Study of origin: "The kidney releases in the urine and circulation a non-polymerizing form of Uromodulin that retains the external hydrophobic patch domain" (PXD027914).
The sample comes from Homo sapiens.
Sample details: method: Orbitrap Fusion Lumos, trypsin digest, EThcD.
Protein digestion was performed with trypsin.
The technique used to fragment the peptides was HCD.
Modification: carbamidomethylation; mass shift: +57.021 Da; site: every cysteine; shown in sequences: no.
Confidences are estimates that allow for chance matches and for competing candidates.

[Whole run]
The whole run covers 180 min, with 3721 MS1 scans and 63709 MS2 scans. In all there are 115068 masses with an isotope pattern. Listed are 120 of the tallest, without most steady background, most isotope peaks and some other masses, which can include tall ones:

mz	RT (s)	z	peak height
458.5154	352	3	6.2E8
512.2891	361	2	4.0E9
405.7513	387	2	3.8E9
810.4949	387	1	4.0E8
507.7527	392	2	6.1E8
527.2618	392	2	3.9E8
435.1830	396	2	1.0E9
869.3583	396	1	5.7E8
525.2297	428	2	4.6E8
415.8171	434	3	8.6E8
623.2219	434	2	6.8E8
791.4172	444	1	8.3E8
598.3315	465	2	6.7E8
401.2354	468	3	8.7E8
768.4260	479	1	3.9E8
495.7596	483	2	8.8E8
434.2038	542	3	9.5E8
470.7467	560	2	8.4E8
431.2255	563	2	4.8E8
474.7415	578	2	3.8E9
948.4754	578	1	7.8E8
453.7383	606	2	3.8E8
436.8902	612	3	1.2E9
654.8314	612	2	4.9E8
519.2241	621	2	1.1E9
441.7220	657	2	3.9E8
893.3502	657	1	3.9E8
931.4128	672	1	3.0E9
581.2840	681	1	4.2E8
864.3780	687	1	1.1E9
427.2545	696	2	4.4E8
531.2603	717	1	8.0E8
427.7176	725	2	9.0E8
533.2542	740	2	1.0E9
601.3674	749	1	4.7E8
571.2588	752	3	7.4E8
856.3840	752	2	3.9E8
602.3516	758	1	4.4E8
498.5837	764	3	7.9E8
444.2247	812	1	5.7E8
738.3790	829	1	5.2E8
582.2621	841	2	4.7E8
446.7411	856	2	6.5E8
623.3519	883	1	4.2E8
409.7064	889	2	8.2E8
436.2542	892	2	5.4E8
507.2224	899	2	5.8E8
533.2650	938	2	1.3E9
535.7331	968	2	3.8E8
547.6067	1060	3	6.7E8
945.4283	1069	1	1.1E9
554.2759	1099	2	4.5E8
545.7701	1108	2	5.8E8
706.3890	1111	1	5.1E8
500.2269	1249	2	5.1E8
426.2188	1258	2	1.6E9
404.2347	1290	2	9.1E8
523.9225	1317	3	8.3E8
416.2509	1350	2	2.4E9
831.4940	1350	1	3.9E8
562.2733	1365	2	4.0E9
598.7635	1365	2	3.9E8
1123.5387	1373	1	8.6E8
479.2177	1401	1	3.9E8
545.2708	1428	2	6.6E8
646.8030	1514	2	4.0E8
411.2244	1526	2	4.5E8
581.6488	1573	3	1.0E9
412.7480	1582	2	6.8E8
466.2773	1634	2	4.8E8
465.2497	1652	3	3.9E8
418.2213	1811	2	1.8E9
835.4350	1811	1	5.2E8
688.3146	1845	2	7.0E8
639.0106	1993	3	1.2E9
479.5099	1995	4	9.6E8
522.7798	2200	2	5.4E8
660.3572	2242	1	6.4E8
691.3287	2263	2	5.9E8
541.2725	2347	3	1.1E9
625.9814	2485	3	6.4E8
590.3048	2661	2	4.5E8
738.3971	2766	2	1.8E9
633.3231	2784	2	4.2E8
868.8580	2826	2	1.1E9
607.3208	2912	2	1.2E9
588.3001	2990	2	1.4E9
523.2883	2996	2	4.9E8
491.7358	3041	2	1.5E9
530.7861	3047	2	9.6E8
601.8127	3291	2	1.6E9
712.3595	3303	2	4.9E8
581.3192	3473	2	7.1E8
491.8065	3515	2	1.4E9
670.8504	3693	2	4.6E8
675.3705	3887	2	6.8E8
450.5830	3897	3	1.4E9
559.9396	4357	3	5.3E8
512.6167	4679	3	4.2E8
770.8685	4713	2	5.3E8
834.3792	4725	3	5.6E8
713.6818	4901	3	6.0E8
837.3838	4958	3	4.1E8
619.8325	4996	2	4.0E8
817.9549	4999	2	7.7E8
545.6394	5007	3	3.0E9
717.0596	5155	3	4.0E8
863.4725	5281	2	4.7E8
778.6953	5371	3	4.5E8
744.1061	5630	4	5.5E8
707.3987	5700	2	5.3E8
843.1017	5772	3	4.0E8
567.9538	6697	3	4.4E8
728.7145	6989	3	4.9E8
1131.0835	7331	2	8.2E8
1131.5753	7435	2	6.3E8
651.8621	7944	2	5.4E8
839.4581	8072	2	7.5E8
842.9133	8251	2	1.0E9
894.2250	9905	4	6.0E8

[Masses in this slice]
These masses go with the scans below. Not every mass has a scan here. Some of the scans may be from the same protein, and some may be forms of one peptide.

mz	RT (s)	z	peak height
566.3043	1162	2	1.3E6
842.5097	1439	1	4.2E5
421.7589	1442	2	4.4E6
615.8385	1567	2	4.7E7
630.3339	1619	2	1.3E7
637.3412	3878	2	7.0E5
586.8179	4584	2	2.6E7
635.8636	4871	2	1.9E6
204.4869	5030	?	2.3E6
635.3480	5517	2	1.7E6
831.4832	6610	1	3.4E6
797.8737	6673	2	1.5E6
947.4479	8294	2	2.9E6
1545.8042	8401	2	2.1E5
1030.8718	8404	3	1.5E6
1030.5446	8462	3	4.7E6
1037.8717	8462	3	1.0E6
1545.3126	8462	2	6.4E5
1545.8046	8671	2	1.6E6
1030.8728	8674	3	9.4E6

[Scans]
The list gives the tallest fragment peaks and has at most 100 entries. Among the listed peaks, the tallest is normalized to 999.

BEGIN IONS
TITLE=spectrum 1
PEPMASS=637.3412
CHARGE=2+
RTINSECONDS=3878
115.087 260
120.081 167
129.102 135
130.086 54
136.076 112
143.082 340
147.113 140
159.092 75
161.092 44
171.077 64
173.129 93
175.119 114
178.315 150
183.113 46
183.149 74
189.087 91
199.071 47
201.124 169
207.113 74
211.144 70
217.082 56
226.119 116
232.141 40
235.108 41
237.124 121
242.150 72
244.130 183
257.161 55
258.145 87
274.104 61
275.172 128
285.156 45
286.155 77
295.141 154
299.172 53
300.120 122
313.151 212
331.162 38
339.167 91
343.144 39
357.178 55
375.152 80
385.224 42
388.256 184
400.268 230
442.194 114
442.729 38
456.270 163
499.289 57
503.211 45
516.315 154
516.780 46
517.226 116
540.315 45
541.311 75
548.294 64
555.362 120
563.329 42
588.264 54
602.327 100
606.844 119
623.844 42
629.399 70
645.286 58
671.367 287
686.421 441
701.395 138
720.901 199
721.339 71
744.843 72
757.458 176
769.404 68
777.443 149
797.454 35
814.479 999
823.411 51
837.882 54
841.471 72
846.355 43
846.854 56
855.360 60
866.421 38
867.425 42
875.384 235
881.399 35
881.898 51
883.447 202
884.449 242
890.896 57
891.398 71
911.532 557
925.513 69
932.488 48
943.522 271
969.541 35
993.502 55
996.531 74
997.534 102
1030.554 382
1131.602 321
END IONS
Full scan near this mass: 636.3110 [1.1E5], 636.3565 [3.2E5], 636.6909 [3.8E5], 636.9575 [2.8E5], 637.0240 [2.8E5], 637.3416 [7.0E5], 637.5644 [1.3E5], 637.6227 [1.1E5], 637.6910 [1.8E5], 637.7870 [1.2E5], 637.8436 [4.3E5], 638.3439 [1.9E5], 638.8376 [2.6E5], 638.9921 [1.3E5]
Ranking:
1. [Carbamyl]-VTSEGAGLQLQK	90%
Source protein: Lysosomal alpha-glucosidase (GAA, P10253)
Fragment ions: y8 (814.479), y6 (686.421), y10 (1030.554), b1 (143.082), y11 (1131.602), y9 (943.522), a1 (115.087), b3-H2O (313.151), y3 (388.256), b2 (244.130), y7 (757.458), y4 (516.315), y1 (147.113), y1-H2O (129.102), y2 (275.172), b5 (517.226), b2-H2O (226.119), b4-H2O (442.194), int TS (189.087), y2-NH3 (258.145), int TSEG (375.152), int LQ (242.150), y5 (629.399), y9-H2O (925.513), int TS-H2O (171.077), int SEG (274.104), b7 (645.286), y4-NH3 (499.289), int SE (217.082), y2-H2O (257.161), y1-NH3 (130.086), b6 (588.264), int GLQ (299.172), int SE-H2O (199.071), int TS-CO (161.092), b3 (331.162), y8-NH3 (797.454)

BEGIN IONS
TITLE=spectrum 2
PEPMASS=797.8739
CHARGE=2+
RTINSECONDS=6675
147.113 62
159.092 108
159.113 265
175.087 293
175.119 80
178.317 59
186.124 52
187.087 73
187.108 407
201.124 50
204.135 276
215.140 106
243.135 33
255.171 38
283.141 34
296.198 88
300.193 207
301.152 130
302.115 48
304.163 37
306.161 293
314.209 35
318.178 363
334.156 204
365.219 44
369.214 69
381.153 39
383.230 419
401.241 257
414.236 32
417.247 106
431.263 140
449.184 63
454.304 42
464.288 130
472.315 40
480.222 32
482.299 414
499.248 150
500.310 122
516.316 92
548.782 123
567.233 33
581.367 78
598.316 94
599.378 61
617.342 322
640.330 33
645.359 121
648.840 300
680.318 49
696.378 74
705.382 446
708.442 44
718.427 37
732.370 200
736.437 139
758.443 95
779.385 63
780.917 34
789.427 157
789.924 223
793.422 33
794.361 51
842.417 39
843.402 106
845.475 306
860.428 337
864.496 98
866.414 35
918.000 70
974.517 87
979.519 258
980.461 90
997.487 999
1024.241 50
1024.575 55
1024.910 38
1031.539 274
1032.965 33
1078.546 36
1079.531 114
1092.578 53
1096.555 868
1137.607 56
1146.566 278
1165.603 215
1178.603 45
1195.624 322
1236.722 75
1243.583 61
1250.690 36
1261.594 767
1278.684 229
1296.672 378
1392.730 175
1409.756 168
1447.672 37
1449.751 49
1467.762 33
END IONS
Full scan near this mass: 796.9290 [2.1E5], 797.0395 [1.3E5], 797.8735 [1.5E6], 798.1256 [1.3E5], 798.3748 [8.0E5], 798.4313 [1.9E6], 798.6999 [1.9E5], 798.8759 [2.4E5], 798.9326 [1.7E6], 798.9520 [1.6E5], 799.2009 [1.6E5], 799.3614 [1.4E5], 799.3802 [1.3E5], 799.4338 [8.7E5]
Ranking:
1. FWDDGESLEVLER	99%
Source protein: Lysosomal alpha-glucosidase (GAA, P10253)
Fragment ions: y11 (1261.594), y7 (845.475), a2 (306.161), y10 (1146.566), y9 (1031.539), b2 (334.156), y5 (645.359), imm(W) (159.092), y3 (417.247), y6 (758.443), y4 (516.316), y8 (974.517), y1 (175.119), b3 (449.184), y11-H2O (1243.583), y12 (1447.672), y2 (304.163), y7-H2O++ (414.236)

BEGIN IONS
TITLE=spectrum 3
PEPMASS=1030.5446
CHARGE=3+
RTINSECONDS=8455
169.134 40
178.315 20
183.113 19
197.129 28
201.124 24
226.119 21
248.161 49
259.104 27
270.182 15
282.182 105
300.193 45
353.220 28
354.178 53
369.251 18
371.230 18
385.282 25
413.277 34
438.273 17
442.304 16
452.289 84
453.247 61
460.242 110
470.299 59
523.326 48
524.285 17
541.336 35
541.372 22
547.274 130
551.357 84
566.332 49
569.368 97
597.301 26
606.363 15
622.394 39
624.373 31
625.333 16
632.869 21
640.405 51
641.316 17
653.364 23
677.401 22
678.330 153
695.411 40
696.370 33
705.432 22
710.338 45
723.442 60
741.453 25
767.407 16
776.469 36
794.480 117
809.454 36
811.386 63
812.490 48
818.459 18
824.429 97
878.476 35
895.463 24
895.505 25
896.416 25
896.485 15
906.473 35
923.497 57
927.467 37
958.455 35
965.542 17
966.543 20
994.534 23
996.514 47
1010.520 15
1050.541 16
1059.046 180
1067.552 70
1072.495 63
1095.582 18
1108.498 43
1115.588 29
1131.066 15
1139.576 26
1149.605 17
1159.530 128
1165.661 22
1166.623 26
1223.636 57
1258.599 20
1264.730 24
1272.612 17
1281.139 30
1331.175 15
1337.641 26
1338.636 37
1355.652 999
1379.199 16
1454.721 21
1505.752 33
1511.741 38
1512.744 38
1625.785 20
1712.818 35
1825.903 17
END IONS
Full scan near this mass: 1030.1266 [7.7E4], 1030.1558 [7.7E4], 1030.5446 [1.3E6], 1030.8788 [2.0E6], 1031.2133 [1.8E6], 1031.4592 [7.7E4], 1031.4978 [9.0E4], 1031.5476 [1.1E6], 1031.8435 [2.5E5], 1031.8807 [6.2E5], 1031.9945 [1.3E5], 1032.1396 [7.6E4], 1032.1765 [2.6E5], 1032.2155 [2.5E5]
Ranking:
1. VTVLGVATAPQQVLSNGVPVSNFTYSPDTK	99%
Source protein: Lysosomal alpha-glucosidase (GAA, P10253)
Fragment ions: y12 (1355.652), y12++ (678.330), y5 (547.274), y10 (1159.530), b9-H2O (794.480), y4 (460.242), b3-H2O (282.182), b6 (569.368), b6-H2O (551.357), b5-H2O (452.289), y9 (1072.495), y7 (811.386), int PQQV (453.247), b8-H2O (723.442), b5 (470.299), int PQQ (354.178), b7 (640.405), y2 (248.161), int PQQVL (566.332), b9 (812.490), b3 (300.193), y6 (710.338), int VP-CO (169.134), b7-H2O (622.394), y14 M+1 (1512.744), y14 (1511.741), y12-NH3 (1338.636), y8 (958.455), y16 (1712.818), b4 (413.277), int GVPV (353.220), int VP (197.129), int SNG (259.104), y21++ (1139.576), y12-H2O (1337.641), b8 (741.453), a4 (385.282), b2 (201.124), b13 (1264.730), int PQQVLS (653.364), a6 (541.372), b12 (1165.661), y13 (1454.721), int PQ (226.119), y15 (1625.785), y11 (1258.599), b2-H2O (183.113), int VLGV (369.251), int TVLG (371.230), y17 (1825.903), a5 (442.304), y21-NH3++ (1131.066), int VLG (270.182)

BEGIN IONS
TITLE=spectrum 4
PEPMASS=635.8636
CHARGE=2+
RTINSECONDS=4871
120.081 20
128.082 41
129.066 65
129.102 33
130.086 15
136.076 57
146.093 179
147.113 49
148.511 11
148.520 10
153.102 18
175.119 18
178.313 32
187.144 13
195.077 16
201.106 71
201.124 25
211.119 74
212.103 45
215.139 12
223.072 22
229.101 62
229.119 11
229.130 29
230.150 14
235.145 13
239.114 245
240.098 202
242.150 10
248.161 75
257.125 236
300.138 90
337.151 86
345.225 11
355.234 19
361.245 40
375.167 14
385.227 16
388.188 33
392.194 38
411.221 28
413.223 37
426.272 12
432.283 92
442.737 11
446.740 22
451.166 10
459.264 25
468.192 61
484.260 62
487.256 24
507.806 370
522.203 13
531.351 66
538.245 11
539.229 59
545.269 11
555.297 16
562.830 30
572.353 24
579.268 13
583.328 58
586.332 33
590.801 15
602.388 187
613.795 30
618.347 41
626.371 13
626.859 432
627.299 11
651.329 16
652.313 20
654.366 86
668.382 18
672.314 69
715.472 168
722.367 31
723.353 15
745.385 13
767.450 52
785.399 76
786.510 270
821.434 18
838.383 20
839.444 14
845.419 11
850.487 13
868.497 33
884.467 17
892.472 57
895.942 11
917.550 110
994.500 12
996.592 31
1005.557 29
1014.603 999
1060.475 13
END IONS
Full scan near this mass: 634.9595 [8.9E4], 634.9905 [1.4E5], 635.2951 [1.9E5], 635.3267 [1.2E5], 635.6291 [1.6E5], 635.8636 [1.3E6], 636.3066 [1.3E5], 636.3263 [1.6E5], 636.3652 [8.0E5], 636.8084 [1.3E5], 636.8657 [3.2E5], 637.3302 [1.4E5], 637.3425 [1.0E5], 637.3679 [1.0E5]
Ranking:
1. QQPMALAVALTK	99%
Source protein: Lysosomal alpha-glucosidase (GAA, P10253)
Fragment ions: y10 (1014.603), p-H2O++ (626.859), y10++ (507.806), y8 (786.510), b2-H2O (239.114), b2 (257.125), b2-NH3 (240.098), y6 (602.388), y7 (715.472), y9 (917.550), y4 (432.283), int PMA (300.138), b3-NH3 (337.151), y2 (248.161), int PM-CO (201.106), y5 (531.351), int PMALA (484.260), int PM (229.101), b4-NH3 (468.192), b5-NH3 (539.229), int PMALAV (583.328), b9-H2O (892.472), y1 (147.113), y3 (361.245), int PMAL (413.223), y1-H2O (129.102), y10-H2O (996.592), b7-H2O (722.367), y11-H2O++ (562.830), a2 (229.130), b10-H2O (1005.557), b6-NH3 (652.313), int ALAV (355.234), b8-H2O (821.434), b6-H2O (651.329), y1-NH3 (130.086), b7-NH3 (723.353), b8 (839.444), y2-H2O (230.150), int LT-CO (187.144), int LT (215.139), b5-H2O (538.245), int AVA (242.150)

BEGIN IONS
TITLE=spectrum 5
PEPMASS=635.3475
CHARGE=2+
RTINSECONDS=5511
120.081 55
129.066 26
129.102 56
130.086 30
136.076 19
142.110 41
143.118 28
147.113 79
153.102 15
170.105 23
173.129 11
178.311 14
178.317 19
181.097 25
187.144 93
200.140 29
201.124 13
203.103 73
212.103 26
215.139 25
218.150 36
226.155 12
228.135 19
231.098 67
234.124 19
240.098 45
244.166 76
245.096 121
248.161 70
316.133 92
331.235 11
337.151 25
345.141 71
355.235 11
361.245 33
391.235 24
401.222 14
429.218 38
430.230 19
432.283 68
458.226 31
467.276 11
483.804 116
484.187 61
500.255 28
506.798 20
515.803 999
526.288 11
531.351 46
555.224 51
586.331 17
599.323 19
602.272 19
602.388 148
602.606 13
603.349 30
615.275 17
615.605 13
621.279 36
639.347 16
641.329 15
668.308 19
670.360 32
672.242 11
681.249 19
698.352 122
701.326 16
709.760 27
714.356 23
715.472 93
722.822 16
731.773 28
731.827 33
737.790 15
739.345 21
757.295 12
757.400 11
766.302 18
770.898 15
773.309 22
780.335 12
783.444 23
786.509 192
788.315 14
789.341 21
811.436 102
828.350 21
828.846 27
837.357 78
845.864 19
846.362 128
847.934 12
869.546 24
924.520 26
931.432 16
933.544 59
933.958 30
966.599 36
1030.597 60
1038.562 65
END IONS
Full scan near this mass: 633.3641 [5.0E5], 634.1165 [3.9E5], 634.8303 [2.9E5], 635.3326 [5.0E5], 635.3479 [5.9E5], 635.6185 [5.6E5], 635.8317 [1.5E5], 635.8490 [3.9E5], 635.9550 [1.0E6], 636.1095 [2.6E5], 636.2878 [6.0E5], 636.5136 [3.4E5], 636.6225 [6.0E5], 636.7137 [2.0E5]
Compared with scan 4, this peptide measures about 1.03 Da lighter. Recurring here: scan 4's y1, y2, y3, y4, y5, y6, y7 and y8.
Ranking:
1. [Gln->pyro-Glu]-QQPM[Oxidation]ALAVALTK	99%
Source protein: Lysosomal alpha-glucosidase (GAA, P10253)
Fragment ions: y10++ (515.803), y8 (786.509), y6 (602.388), int PM[Oxidation] (245.096), y10-CH4SO++ (483.804), int LT-CO (187.144), y7 (715.472), int PM[Oxidation]A (316.133), y1 (147.113), y2 (248.161), y4 (432.283), b4 (484.187), y10 (1030.597), y9 (933.544), y1-H2O (129.102), b5 (555.224), y5 (531.351), b2 (240.098), int PM[Oxidation]AL (429.218), y10-CH4SO (966.599), y3 (361.245), p-CH4SO++ (603.349), y1-NH3 (130.086), int PM[Oxidation]ALA (500.255), a2 (212.103), int LT (215.139), b3 (337.151), y9-CH4SO (869.546), b7 (739.345), y10-H2O++ (506.798), int PM[Oxidation]ALAV (599.323), b6 (668.308), y9++ (467.276), int ALAV (355.235)

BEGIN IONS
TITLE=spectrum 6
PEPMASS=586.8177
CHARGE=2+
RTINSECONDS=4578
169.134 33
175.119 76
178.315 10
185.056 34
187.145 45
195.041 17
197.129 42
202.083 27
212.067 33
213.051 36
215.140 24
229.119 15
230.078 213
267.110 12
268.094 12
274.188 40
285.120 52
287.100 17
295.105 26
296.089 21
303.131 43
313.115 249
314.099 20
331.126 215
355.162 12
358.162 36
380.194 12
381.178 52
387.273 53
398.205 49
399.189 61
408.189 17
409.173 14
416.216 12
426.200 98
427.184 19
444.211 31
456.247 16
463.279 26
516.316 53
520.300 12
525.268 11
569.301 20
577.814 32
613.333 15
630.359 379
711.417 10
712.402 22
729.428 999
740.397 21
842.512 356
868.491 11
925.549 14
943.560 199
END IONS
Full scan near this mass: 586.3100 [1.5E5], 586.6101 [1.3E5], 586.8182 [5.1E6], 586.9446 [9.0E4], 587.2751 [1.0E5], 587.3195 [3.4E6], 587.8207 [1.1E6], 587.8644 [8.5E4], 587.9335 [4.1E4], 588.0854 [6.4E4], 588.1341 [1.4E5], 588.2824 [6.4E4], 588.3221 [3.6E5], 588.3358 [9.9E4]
Ranking:
1. N[Deamidated]NTIVNELVR	60%
2. NN[Deamidated]TIVNELVR	40%
The fragments leave the site open.
Source protein: Lysosomal alpha-glucosidase (GAA, P10253)
Fragment ions for the first candidate: y6 (729.428), y5 (630.359), y7 (842.512), b3-H2O (313.115), b3 (331.126), b2 (230.078), y8 (943.560), b4-H2O (426.200), y1 (175.119), y3 (387.273), y4 (516.316), int TI-CO (187.145), a3 (303.131), int TI-H2O (197.129), y2 (274.188), b2-NH3 (213.051), b2-H2O (212.067), p-H2O++ (577.814), b4 (444.211), a2 (202.083), y8-H2O++ (463.279), int TI (215.140), y6-NH3 (712.402), b3-NH3 (314.099), b4-NH3 (427.184), int IVNE (456.247), y5-NH3 (613.333), y8-H2O (925.549), a4 (416.216), y9-H2O++ (520.300), b5-H2O (525.268), y6-H2O (711.417)

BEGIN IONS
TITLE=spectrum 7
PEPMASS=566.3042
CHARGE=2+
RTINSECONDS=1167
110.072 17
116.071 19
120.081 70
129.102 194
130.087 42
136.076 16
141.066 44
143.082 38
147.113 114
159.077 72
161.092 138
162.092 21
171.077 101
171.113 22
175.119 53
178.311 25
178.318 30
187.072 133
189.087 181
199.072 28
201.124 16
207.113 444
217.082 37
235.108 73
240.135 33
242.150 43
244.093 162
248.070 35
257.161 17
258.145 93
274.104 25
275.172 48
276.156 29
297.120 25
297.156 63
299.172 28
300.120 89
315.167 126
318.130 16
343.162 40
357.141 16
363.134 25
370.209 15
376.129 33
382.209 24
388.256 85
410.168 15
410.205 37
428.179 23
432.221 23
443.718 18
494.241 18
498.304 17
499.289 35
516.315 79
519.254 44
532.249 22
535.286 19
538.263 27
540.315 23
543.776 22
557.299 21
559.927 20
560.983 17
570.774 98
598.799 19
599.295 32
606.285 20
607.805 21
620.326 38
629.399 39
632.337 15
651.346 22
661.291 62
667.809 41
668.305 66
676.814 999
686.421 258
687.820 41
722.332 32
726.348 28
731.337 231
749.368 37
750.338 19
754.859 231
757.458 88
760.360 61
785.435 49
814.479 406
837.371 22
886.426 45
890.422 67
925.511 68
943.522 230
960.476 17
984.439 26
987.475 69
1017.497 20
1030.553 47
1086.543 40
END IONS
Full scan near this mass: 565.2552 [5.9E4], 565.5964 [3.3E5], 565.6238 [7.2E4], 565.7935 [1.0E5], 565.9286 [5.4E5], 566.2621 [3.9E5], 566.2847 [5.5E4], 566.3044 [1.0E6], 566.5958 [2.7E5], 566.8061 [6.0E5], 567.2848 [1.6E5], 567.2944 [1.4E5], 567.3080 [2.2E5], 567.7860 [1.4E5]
Against scan 1, this peptide measures about 142.07 Da lighter. Recurring here: scan 1's y3, y4, y5, y6, y7, y8, y9 and y10. Shifted by that mass: scan 1's b3 to 189.087 (b2 here).
Ranking:
1. TSEGAGLQLQK	99%
Source protein: Lysosomal alpha-glucosidase (GAA, P10253)
Fragment ions: y8 (814.479), y6 (686.421), y9 (943.522), y1-H2O (129.102), b2 (189.087), a2 (161.092), y1 (147.113), b2-H2O (171.077), y2-NH3 (258.145), b3-H2O (300.120), y7 (757.458), y3 (388.256), y4 (516.315), y9-H2O (925.511), y2 (275.172), y10 (1030.553), int AGL (242.150), y1-NH3 (130.087), y5 (629.399), y4-NH3 (499.289), int GLQ (299.172), b8-H2O (726.348), int SEG (274.104), b5-H2O (428.179), p-H2O++ (557.299), y2-H2O (257.161), y4-H2O (498.304), b4-H2O (357.141), b3 (318.130), int QLQ (370.209)

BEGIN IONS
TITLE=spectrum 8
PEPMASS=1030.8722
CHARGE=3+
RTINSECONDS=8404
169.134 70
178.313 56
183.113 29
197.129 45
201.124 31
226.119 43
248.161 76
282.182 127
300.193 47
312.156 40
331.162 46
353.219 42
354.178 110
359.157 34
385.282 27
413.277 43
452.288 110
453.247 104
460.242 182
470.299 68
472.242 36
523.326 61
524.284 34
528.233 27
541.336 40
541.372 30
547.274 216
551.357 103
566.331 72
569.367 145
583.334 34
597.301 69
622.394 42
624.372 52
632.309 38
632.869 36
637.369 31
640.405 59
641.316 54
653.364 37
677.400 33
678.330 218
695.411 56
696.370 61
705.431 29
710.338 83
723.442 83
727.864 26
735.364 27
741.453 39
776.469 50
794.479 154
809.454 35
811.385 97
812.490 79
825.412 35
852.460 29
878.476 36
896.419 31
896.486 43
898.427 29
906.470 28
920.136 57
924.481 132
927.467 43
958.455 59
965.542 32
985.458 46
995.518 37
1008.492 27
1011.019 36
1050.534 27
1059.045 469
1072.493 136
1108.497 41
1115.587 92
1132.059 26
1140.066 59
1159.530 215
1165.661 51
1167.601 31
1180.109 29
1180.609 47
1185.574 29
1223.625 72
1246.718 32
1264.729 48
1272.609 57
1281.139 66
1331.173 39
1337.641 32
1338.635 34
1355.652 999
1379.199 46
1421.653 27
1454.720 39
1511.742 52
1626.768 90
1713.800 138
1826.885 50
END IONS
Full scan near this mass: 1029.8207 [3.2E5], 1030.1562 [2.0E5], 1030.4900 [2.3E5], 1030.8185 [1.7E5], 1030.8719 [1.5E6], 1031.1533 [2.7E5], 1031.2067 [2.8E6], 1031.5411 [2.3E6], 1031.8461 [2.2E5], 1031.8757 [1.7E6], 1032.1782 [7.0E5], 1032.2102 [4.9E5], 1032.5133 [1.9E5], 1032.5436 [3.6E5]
Against scan 3, this peptide measures about 0.98 Da heavier. Recurring here: scan 3's y7, y8, y9, y10, y12, y12++, y13 and y14. Moved by the same mass, divided by the ion's charge: scan 3's y15 to 1626.768, y16 to 1713.800, y17 to 1826.885, y21++ to 1140.066.
Ranking:
1. VTVLGVATAPQQVLSN[Deamidated]GVPVSNFTYSPDTK	99%
Source protein: Lysosomal alpha-glucosidase (GAA, P10253)
Fragment ions: y12 (1355.652), y12++ (678.330), y5 (547.274), y10 (1159.530), y4 (460.242), b9-H2O (794.479), b6 (569.367), y16 (1713.800), y9 (1072.493), b3-H2O (282.182), b5-H2O (452.288), int PQQ (354.178), int PQQV (453.247), b6-H2O (551.357), y7 (811.385), y15 (1626.768), y6 (710.338), b8-H2O (723.442), b9 (812.490), y2 (248.161), int PQQVL (566.331), int VP-CO (169.134), b5 (470.299), b7 (640.405), y8 (958.455), y21++ (1140.066), y14 (1511.742), b12 (1165.661), y17 (1826.885), b13 (1264.729), b3 (300.193), int VP (197.129), int PQ (226.119), b4 (413.277), int GVPV (353.219), b7-H2O (622.394), y13 (1454.720), b8 (741.453), int PQQVLS (653.364), y12-NH3 (1338.635), int SN[Deamidated]GV (359.157), y12-H2O (1337.641), b13-H2O (1246.718), b2 (201.124), a6 (541.372), b2-H2O (183.113), a4 (385.282), y13++ (727.864)

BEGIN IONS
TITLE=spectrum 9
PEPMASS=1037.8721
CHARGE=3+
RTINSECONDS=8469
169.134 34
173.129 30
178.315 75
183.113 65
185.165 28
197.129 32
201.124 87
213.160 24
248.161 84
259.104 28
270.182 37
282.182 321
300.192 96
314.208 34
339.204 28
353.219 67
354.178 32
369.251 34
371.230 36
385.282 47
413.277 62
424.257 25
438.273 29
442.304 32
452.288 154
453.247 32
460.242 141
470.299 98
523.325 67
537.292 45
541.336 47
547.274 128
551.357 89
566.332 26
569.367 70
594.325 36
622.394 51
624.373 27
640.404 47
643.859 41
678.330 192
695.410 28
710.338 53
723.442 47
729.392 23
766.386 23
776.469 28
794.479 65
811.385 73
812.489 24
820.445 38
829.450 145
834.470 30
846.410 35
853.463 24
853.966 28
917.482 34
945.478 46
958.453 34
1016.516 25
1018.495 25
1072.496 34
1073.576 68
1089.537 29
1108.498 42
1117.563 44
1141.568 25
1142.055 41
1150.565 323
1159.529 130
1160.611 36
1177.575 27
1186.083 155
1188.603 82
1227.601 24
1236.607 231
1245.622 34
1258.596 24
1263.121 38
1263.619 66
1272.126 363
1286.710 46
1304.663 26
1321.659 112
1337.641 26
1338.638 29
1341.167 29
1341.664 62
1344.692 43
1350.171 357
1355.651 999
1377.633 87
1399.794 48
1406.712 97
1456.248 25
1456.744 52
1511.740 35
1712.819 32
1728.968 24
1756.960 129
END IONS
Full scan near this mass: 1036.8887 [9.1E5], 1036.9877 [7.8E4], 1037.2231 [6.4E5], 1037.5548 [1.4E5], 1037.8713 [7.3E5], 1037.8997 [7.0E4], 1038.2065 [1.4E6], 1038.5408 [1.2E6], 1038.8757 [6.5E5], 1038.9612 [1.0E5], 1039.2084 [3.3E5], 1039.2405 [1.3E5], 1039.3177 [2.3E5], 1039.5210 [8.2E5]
Ranking: no confident match

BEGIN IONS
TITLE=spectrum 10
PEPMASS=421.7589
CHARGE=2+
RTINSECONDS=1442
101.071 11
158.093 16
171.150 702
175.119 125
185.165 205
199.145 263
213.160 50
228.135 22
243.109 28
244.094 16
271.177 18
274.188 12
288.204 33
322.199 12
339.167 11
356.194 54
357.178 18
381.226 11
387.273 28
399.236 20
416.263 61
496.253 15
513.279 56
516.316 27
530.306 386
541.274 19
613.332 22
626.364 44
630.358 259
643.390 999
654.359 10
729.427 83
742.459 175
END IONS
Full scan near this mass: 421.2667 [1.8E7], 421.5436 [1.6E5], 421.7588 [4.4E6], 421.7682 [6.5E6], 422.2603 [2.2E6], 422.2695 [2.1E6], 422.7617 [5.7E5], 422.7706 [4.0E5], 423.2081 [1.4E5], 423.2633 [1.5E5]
Ranking:
1. IVNELVR	99%
Source protein: Lysosomal alpha-glucosidase (GAA, P10253)
Fragment ions: y5 (630.358), a2 (185.165), y1 (175.119), y6 (729.427), b2 (213.160), y3 (387.273), y4 (516.316), y5-NH3 (613.332), int NEL (357.178), y1-NH3 (158.093), y2 (274.188), int NEL-H2O (339.167)

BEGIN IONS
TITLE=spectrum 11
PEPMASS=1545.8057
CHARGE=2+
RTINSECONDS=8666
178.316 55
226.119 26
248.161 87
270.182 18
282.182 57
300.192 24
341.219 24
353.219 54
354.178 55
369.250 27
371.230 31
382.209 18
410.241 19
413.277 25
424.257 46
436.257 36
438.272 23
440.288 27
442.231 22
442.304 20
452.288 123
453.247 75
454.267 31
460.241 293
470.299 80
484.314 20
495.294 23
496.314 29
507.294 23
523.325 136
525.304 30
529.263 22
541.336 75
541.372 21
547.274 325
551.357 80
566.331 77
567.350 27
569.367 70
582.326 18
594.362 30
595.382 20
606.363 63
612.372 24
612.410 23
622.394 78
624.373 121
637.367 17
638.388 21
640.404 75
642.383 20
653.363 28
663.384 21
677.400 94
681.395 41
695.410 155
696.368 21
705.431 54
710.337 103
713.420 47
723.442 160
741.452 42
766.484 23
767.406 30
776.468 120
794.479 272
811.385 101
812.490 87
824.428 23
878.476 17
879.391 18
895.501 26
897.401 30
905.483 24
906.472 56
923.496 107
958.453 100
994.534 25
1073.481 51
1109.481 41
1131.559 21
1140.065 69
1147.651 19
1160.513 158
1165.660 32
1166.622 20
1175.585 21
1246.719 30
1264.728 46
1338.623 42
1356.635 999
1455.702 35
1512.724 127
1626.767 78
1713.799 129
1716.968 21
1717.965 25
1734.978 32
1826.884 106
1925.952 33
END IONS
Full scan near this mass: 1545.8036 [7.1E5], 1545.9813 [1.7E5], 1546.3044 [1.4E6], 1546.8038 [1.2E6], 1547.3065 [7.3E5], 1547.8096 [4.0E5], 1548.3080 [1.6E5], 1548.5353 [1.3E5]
Same neutral mass as scan 8, at another charge, but 4 min later. A modification may sit on another residue here, which would move the fragments between the two sites. Shared peaks include that scan's y5, y6, y7, y8, y15, y16, y17 and y21++.
Ranking:
1. VTVLGVATAPQQVLSNGVPVSN[Deamidated]FTYSPDTK	99%
Source protein: Lysosomal alpha-glucosidase (GAA, P10253)
Fragment ions: y12 (1356.635), y5 (547.274), y4 (460.241), b9-H2O (794.479), b8-H2O (723.442), y10 (1160.513), y16 (1713.799), y14 (1512.724), b5-H2O (452.288), y17 (1826.884), y6 (710.337), y7 (811.385), y8 (958.453), b9 (812.490), y2 (248.161), b5 (470.299), b6-H2O (551.357), b7-H2O (622.394), y15 (1626.767), int PQQVL (566.331), int PQQV (453.247), b7 (640.404), b6 (569.367), y21++ (1140.065), b3-H2O (282.182), int PQQ (354.178), int GVPV (353.219), y9 (1073.481), b13 (1264.728), y12-H2O (1338.623), b8 (741.452), y13 (1455.702), y18 (1925.952), b18 (1734.978), b12 (1165.660), int TVLG (371.230), b13-H2O (1246.719), int PQQVLS (653.363), int VLGV (369.250), int PQ (226.119), b18-NH3 (1717.965), b4 (413.277), int QVL (341.219), b3 (300.192), a7 (612.410), y4-H2O (442.231), y5-H2O (529.263), b18-H2O (1716.968), y22++ (1175.585), a6 (541.372), y21-NH3++ (1131.559), a5 (442.304), b12-H2O (1147.651), int VLG (270.182)

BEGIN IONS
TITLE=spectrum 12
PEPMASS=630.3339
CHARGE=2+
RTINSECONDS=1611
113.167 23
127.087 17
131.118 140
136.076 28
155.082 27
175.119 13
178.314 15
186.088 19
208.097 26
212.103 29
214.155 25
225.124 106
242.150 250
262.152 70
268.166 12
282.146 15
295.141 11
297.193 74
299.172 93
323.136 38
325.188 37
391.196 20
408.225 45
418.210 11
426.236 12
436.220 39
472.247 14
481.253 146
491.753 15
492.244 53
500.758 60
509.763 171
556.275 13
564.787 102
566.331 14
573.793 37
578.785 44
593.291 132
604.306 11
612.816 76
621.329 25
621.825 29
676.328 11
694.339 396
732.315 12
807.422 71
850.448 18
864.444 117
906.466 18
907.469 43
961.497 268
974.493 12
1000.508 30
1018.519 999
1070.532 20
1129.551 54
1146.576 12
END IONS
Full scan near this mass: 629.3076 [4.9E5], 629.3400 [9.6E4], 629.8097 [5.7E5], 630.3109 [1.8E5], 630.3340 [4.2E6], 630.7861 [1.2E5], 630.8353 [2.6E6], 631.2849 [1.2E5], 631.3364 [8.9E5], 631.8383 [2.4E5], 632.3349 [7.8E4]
Ranking:
1. LQGPGLTTTESR	99%
Source protein: Lysosomal alpha-glucosidase (GAA, P10253)
Fragment ions: y10 (1018.519), y6 (694.339), y9 (961.497), b2 (242.150), y10++ (509.763), y9++ (481.253), y5 (593.291), y8 (864.444), b2-NH3 (225.124), y11-H2O++ (564.787), b3 (299.172), y7 (807.422), y2 (262.152), y10-H2O++ (500.758), y11-NH3 (1129.551), y4 (492.244), b5-NH3 (436.220), y11++ (573.793), int GPGL (325.188), y10-H2O (1000.508), int GPG (212.103), p-NH3++ (621.825), int GP (155.082), p-H2O++ (621.329), a2 (214.155), y3 (391.196), int QG (186.088), int GP-CO (127.087), b3-NH3 (282.146), b6 (566.331), y9-H2O++ (472.247), y1 (175.119), int PGL (268.166), y11 (1146.576), y6-H2O (676.328)

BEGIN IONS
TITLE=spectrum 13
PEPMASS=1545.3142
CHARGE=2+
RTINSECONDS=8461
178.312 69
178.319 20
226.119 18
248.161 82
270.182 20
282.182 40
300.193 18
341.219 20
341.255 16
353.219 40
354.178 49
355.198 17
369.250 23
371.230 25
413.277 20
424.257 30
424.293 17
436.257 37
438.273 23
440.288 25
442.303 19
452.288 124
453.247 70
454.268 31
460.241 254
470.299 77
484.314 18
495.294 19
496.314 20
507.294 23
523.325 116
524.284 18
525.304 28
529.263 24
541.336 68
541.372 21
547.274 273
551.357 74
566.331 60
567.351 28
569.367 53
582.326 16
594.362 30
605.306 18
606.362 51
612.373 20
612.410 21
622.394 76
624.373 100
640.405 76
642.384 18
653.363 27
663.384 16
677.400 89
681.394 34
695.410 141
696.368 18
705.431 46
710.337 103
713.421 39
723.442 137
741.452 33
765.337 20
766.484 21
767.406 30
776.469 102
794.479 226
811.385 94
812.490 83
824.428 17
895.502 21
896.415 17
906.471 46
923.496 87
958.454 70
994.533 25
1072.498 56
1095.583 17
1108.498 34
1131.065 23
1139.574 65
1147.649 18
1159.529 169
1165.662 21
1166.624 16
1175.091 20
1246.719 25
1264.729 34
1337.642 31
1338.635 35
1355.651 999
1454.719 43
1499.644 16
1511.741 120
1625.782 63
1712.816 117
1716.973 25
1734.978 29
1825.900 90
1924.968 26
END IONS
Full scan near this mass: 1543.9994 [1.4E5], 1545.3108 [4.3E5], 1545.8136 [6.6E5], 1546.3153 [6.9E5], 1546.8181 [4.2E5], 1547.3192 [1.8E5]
The same neutral mass as scan 3, in a different charge state and at about the same time. The peaks in common include that scan's y10, y12, y13, y14, y15, y16, y17 and y21++.
Ranking:
1. VTVLGVATAPQQVLSNGVPVSNFTYSPDTK	99%
Source protein: Lysosomal alpha-glucosidase (GAA, P10253)
Fragment ions: y12 (1355.651), y5 (547.274), y4 (460.241), b9-H2O (794.479), y10 (1159.529), b8-H2O (723.442), b5-H2O (452.288), y14 (1511.741), y16 (1712.816), y6 (710.337), y7 (811.385), y17 (1825.900), b9 (812.490), y2 (248.161), b5 (470.299), b7 (640.405), b7-H2O (622.394), b6-H2O (551.357), int PQQV (453.247), y8 (958.454), y21++ (1139.574), y15 (1625.782), int PQQVL (566.331), y9 (1072.498), b6 (569.367), int PQQ (354.178), y13 (1454.719), b3-H2O (282.182), int GVPV (353.219), y12-NH3 (1338.635), b13 (1264.729), b8 (741.452), y12-H2O (1337.642), b18 (1734.978), int PQQVLS (653.363), y18 (1924.968), int TVLG (371.230), b18-H2O (1716.973), b13-H2O (1246.719), y5-H2O (529.263), y21-NH3++ (1131.065), int VLGV (369.250), a6 (541.372), a7 (612.410), b12 (1165.662), int VLG (270.182), int QVL (341.219), b4 (413.277), y22++ (1175.091), a5 (442.303), int PQ (226.119), b3 (300.193), b12-H2O (1147.649)

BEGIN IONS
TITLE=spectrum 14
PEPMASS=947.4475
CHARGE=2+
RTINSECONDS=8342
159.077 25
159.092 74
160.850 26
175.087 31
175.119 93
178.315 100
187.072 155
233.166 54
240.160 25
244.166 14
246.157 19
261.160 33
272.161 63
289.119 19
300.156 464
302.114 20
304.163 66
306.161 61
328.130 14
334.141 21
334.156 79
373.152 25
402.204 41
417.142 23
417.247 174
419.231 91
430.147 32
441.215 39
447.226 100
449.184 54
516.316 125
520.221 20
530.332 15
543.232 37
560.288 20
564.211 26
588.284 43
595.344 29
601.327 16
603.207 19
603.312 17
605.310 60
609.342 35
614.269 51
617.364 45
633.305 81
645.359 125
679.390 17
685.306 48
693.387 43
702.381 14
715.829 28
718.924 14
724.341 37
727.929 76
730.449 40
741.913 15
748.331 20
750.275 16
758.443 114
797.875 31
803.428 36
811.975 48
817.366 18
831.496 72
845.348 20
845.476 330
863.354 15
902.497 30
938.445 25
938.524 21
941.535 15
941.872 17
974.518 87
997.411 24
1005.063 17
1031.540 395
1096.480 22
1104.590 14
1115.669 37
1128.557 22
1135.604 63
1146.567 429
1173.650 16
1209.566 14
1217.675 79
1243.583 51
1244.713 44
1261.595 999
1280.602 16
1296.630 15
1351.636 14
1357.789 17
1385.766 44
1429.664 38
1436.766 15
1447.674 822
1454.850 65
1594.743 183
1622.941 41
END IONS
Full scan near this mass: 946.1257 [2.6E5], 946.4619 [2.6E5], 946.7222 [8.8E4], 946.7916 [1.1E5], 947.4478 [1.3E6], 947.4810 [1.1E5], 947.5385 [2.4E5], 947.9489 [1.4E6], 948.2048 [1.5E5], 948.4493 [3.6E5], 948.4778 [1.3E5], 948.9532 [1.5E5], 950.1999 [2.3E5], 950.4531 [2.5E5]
Compared with scan 2, the neutral mass is about 299.15 Da heavier. Shared peaks include that scan's y5, y6, y7, y8, y9, y10, y11 and y12. Moved by the same mass: that scan's b2 to 633.305 (b5 here), b3 to 748.331 (b6 here).
Ranking:
1. GELFWDDGESLEVLER	99%
Source protein: Lysosomal alpha-glucosidase (GAA, P10253)
Fragment ions: y11 (1261.595), y12 (1447.674), b3 (300.156), y10 (1146.567), y9 (1031.540), y7 (845.476), y13 (1594.743), y3 (417.247), b2 (187.072), y4 (516.316), y5 (645.359), y6 (758.443), b4 (447.226), y1 (175.119), a4 (419.231), y8 (974.518), b5 (633.305), int FW (334.156), imm(W) (159.092), y2 (304.163), a3 (272.161), int FW-CO (306.161), a5 (605.310), int LF-CO (233.166), int FWD (449.184), y11-H2O (1243.583), y12-H2O (1429.664), y12++ (724.341), int LF (261.160), y13++ (797.875), y12-NH3++ (715.829), int FWDD (564.211), p-H2O++ (938.445), a2 (159.077), int WDD (417.142), y10-H2O (1128.557), int WD (302.114), b6 (748.331), b7-H2O (845.348), b7 (863.354)

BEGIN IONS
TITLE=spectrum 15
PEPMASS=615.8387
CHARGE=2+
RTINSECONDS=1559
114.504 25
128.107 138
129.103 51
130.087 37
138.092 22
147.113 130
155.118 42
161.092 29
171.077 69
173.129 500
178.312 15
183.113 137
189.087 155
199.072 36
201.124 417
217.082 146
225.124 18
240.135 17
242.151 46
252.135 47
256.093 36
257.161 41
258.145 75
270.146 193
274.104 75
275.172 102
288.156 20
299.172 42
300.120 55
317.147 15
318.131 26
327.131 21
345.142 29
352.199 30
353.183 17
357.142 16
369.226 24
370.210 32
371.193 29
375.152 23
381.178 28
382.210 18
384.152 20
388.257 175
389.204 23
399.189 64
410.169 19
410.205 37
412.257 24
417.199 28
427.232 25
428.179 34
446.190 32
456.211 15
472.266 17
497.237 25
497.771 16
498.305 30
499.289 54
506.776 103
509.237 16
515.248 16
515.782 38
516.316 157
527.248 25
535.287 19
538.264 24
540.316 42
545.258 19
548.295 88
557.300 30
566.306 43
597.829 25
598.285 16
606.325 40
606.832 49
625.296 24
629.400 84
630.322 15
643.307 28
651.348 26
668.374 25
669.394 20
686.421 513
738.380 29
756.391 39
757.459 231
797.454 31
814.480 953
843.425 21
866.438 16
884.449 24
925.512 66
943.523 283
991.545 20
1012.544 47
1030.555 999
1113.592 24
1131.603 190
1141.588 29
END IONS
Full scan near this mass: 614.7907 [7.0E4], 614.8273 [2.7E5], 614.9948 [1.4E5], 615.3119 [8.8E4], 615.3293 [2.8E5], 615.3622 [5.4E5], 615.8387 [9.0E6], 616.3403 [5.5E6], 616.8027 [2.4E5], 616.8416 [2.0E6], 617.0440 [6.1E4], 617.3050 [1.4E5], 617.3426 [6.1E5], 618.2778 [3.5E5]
Against scan 1, the neutral mass is about 43.00 Da lighter. Shared peaks include scan 1's y4, y5, y6, y7, y8, y9, y10 and y11. Moved by the same mass: that scan's b2 to 201.124, b3 to 288.156, b6 to 545.258.
Ranking:
1. VTSEGAGLQLQK	99%
Source protein: Lysosomal alpha-glucosidase (GAA, P10253)
Fragment ions: y10 (1030.555), y8 (814.480), y6 (686.421), a2 (173.129), b2 (201.124), y9 (943.523), y7 (757.459), b3-H2O (270.146), y11 (1131.603), y3 (388.257), y4 (516.316), int TS (189.087), int SE (217.082), b2-H2O (183.113), y1 (147.113), y10-H2O++ (506.776), y2 (275.172), y5 (629.400), y2-NH3 (258.145), int SEG (274.104), int TS-H2O (171.077), y9-H2O (925.512), b4-H2O (399.189), int TSE-H2O (300.120), y4-NH3 (499.289), y1-H2O (129.103), p-H2O++ (606.832), y10-H2O (1012.544), int LQ (242.151), y11++ (566.306), int GLQ (299.172), y2-H2O (257.161), y10++ (515.782), y1-NH3 (130.087), int SEG-H2O (256.093), int SE-H2O (199.072), int QLQ (370.210), y8-NH3 (797.454), y11-H2O++ (557.300), y4-H2O (498.305), int TS-CO (161.092), int SEGA (345.142), b4 (417.199), int TSE (318.131), b6-H2O (527.248), y11-H2O (1113.592), int GLQL (412.257), a4 (389.204), int TSEG (375.152), b9 (843.425), y6-NH3 (669.394), b3 (288.156), b6 (545.258), y9++ (472.266), b5-H2O (456.211)

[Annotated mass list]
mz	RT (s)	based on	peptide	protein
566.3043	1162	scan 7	TSEGAGLQLQK	GAA
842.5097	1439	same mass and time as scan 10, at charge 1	IVNELVR	GAA
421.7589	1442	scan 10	IVNELVR	GAA
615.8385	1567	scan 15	VTSEGAGLQLQK	GAA
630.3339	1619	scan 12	LQGPGLTTTESR	GAA
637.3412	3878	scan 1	[Carbamyl]-VTSEGAGLQLQK	GAA
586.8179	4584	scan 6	N[Deamidated]NTIVNELVR (site uncertain)	GAA
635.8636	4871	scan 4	QQPMALAVALTK	GAA
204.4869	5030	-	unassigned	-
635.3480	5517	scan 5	[Gln->pyro-Glu]-QQPM[Oxidation]ALAVALTK	GAA
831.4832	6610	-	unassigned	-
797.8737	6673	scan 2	FWDDGESLEVLER	GAA
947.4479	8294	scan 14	GELFWDDGESLEVLER	GAA
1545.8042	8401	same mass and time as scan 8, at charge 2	VTVLGVATAPQQVLSN[Deamidated]GVPVSNFTYSPDTK	GAA
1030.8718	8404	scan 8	VTVLGVATAPQQVLSN[Deamidated]GVPVSNFTYSPDTK	GAA
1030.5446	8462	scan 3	VTVLGVATAPQQVLSNGVPVSNFTYSPDTK	GAA
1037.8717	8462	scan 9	unassigned	-
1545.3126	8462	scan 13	VTVLGVATAPQQVLSNGVPVSNFTYSPDTK	GAA
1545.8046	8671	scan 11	VTVLGVATAPQQVLSNGVPVSN[Deamidated]FTYSPDTK	GAA
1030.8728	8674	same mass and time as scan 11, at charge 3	VTVLGVATAPQQVLSNGVPVSN[Deamidated]FTYSPDTK	GAA

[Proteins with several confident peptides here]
- Scans 1, 2, 3, 4, 5, 6, 7, 8, 10, 11, 12, 13, 14 and 15: 9 peptides of Lysosomal alpha-glucosidase (GAA, P10253). These scans cover residues 826-849, 855-870 and 882-933 of its 952 residues.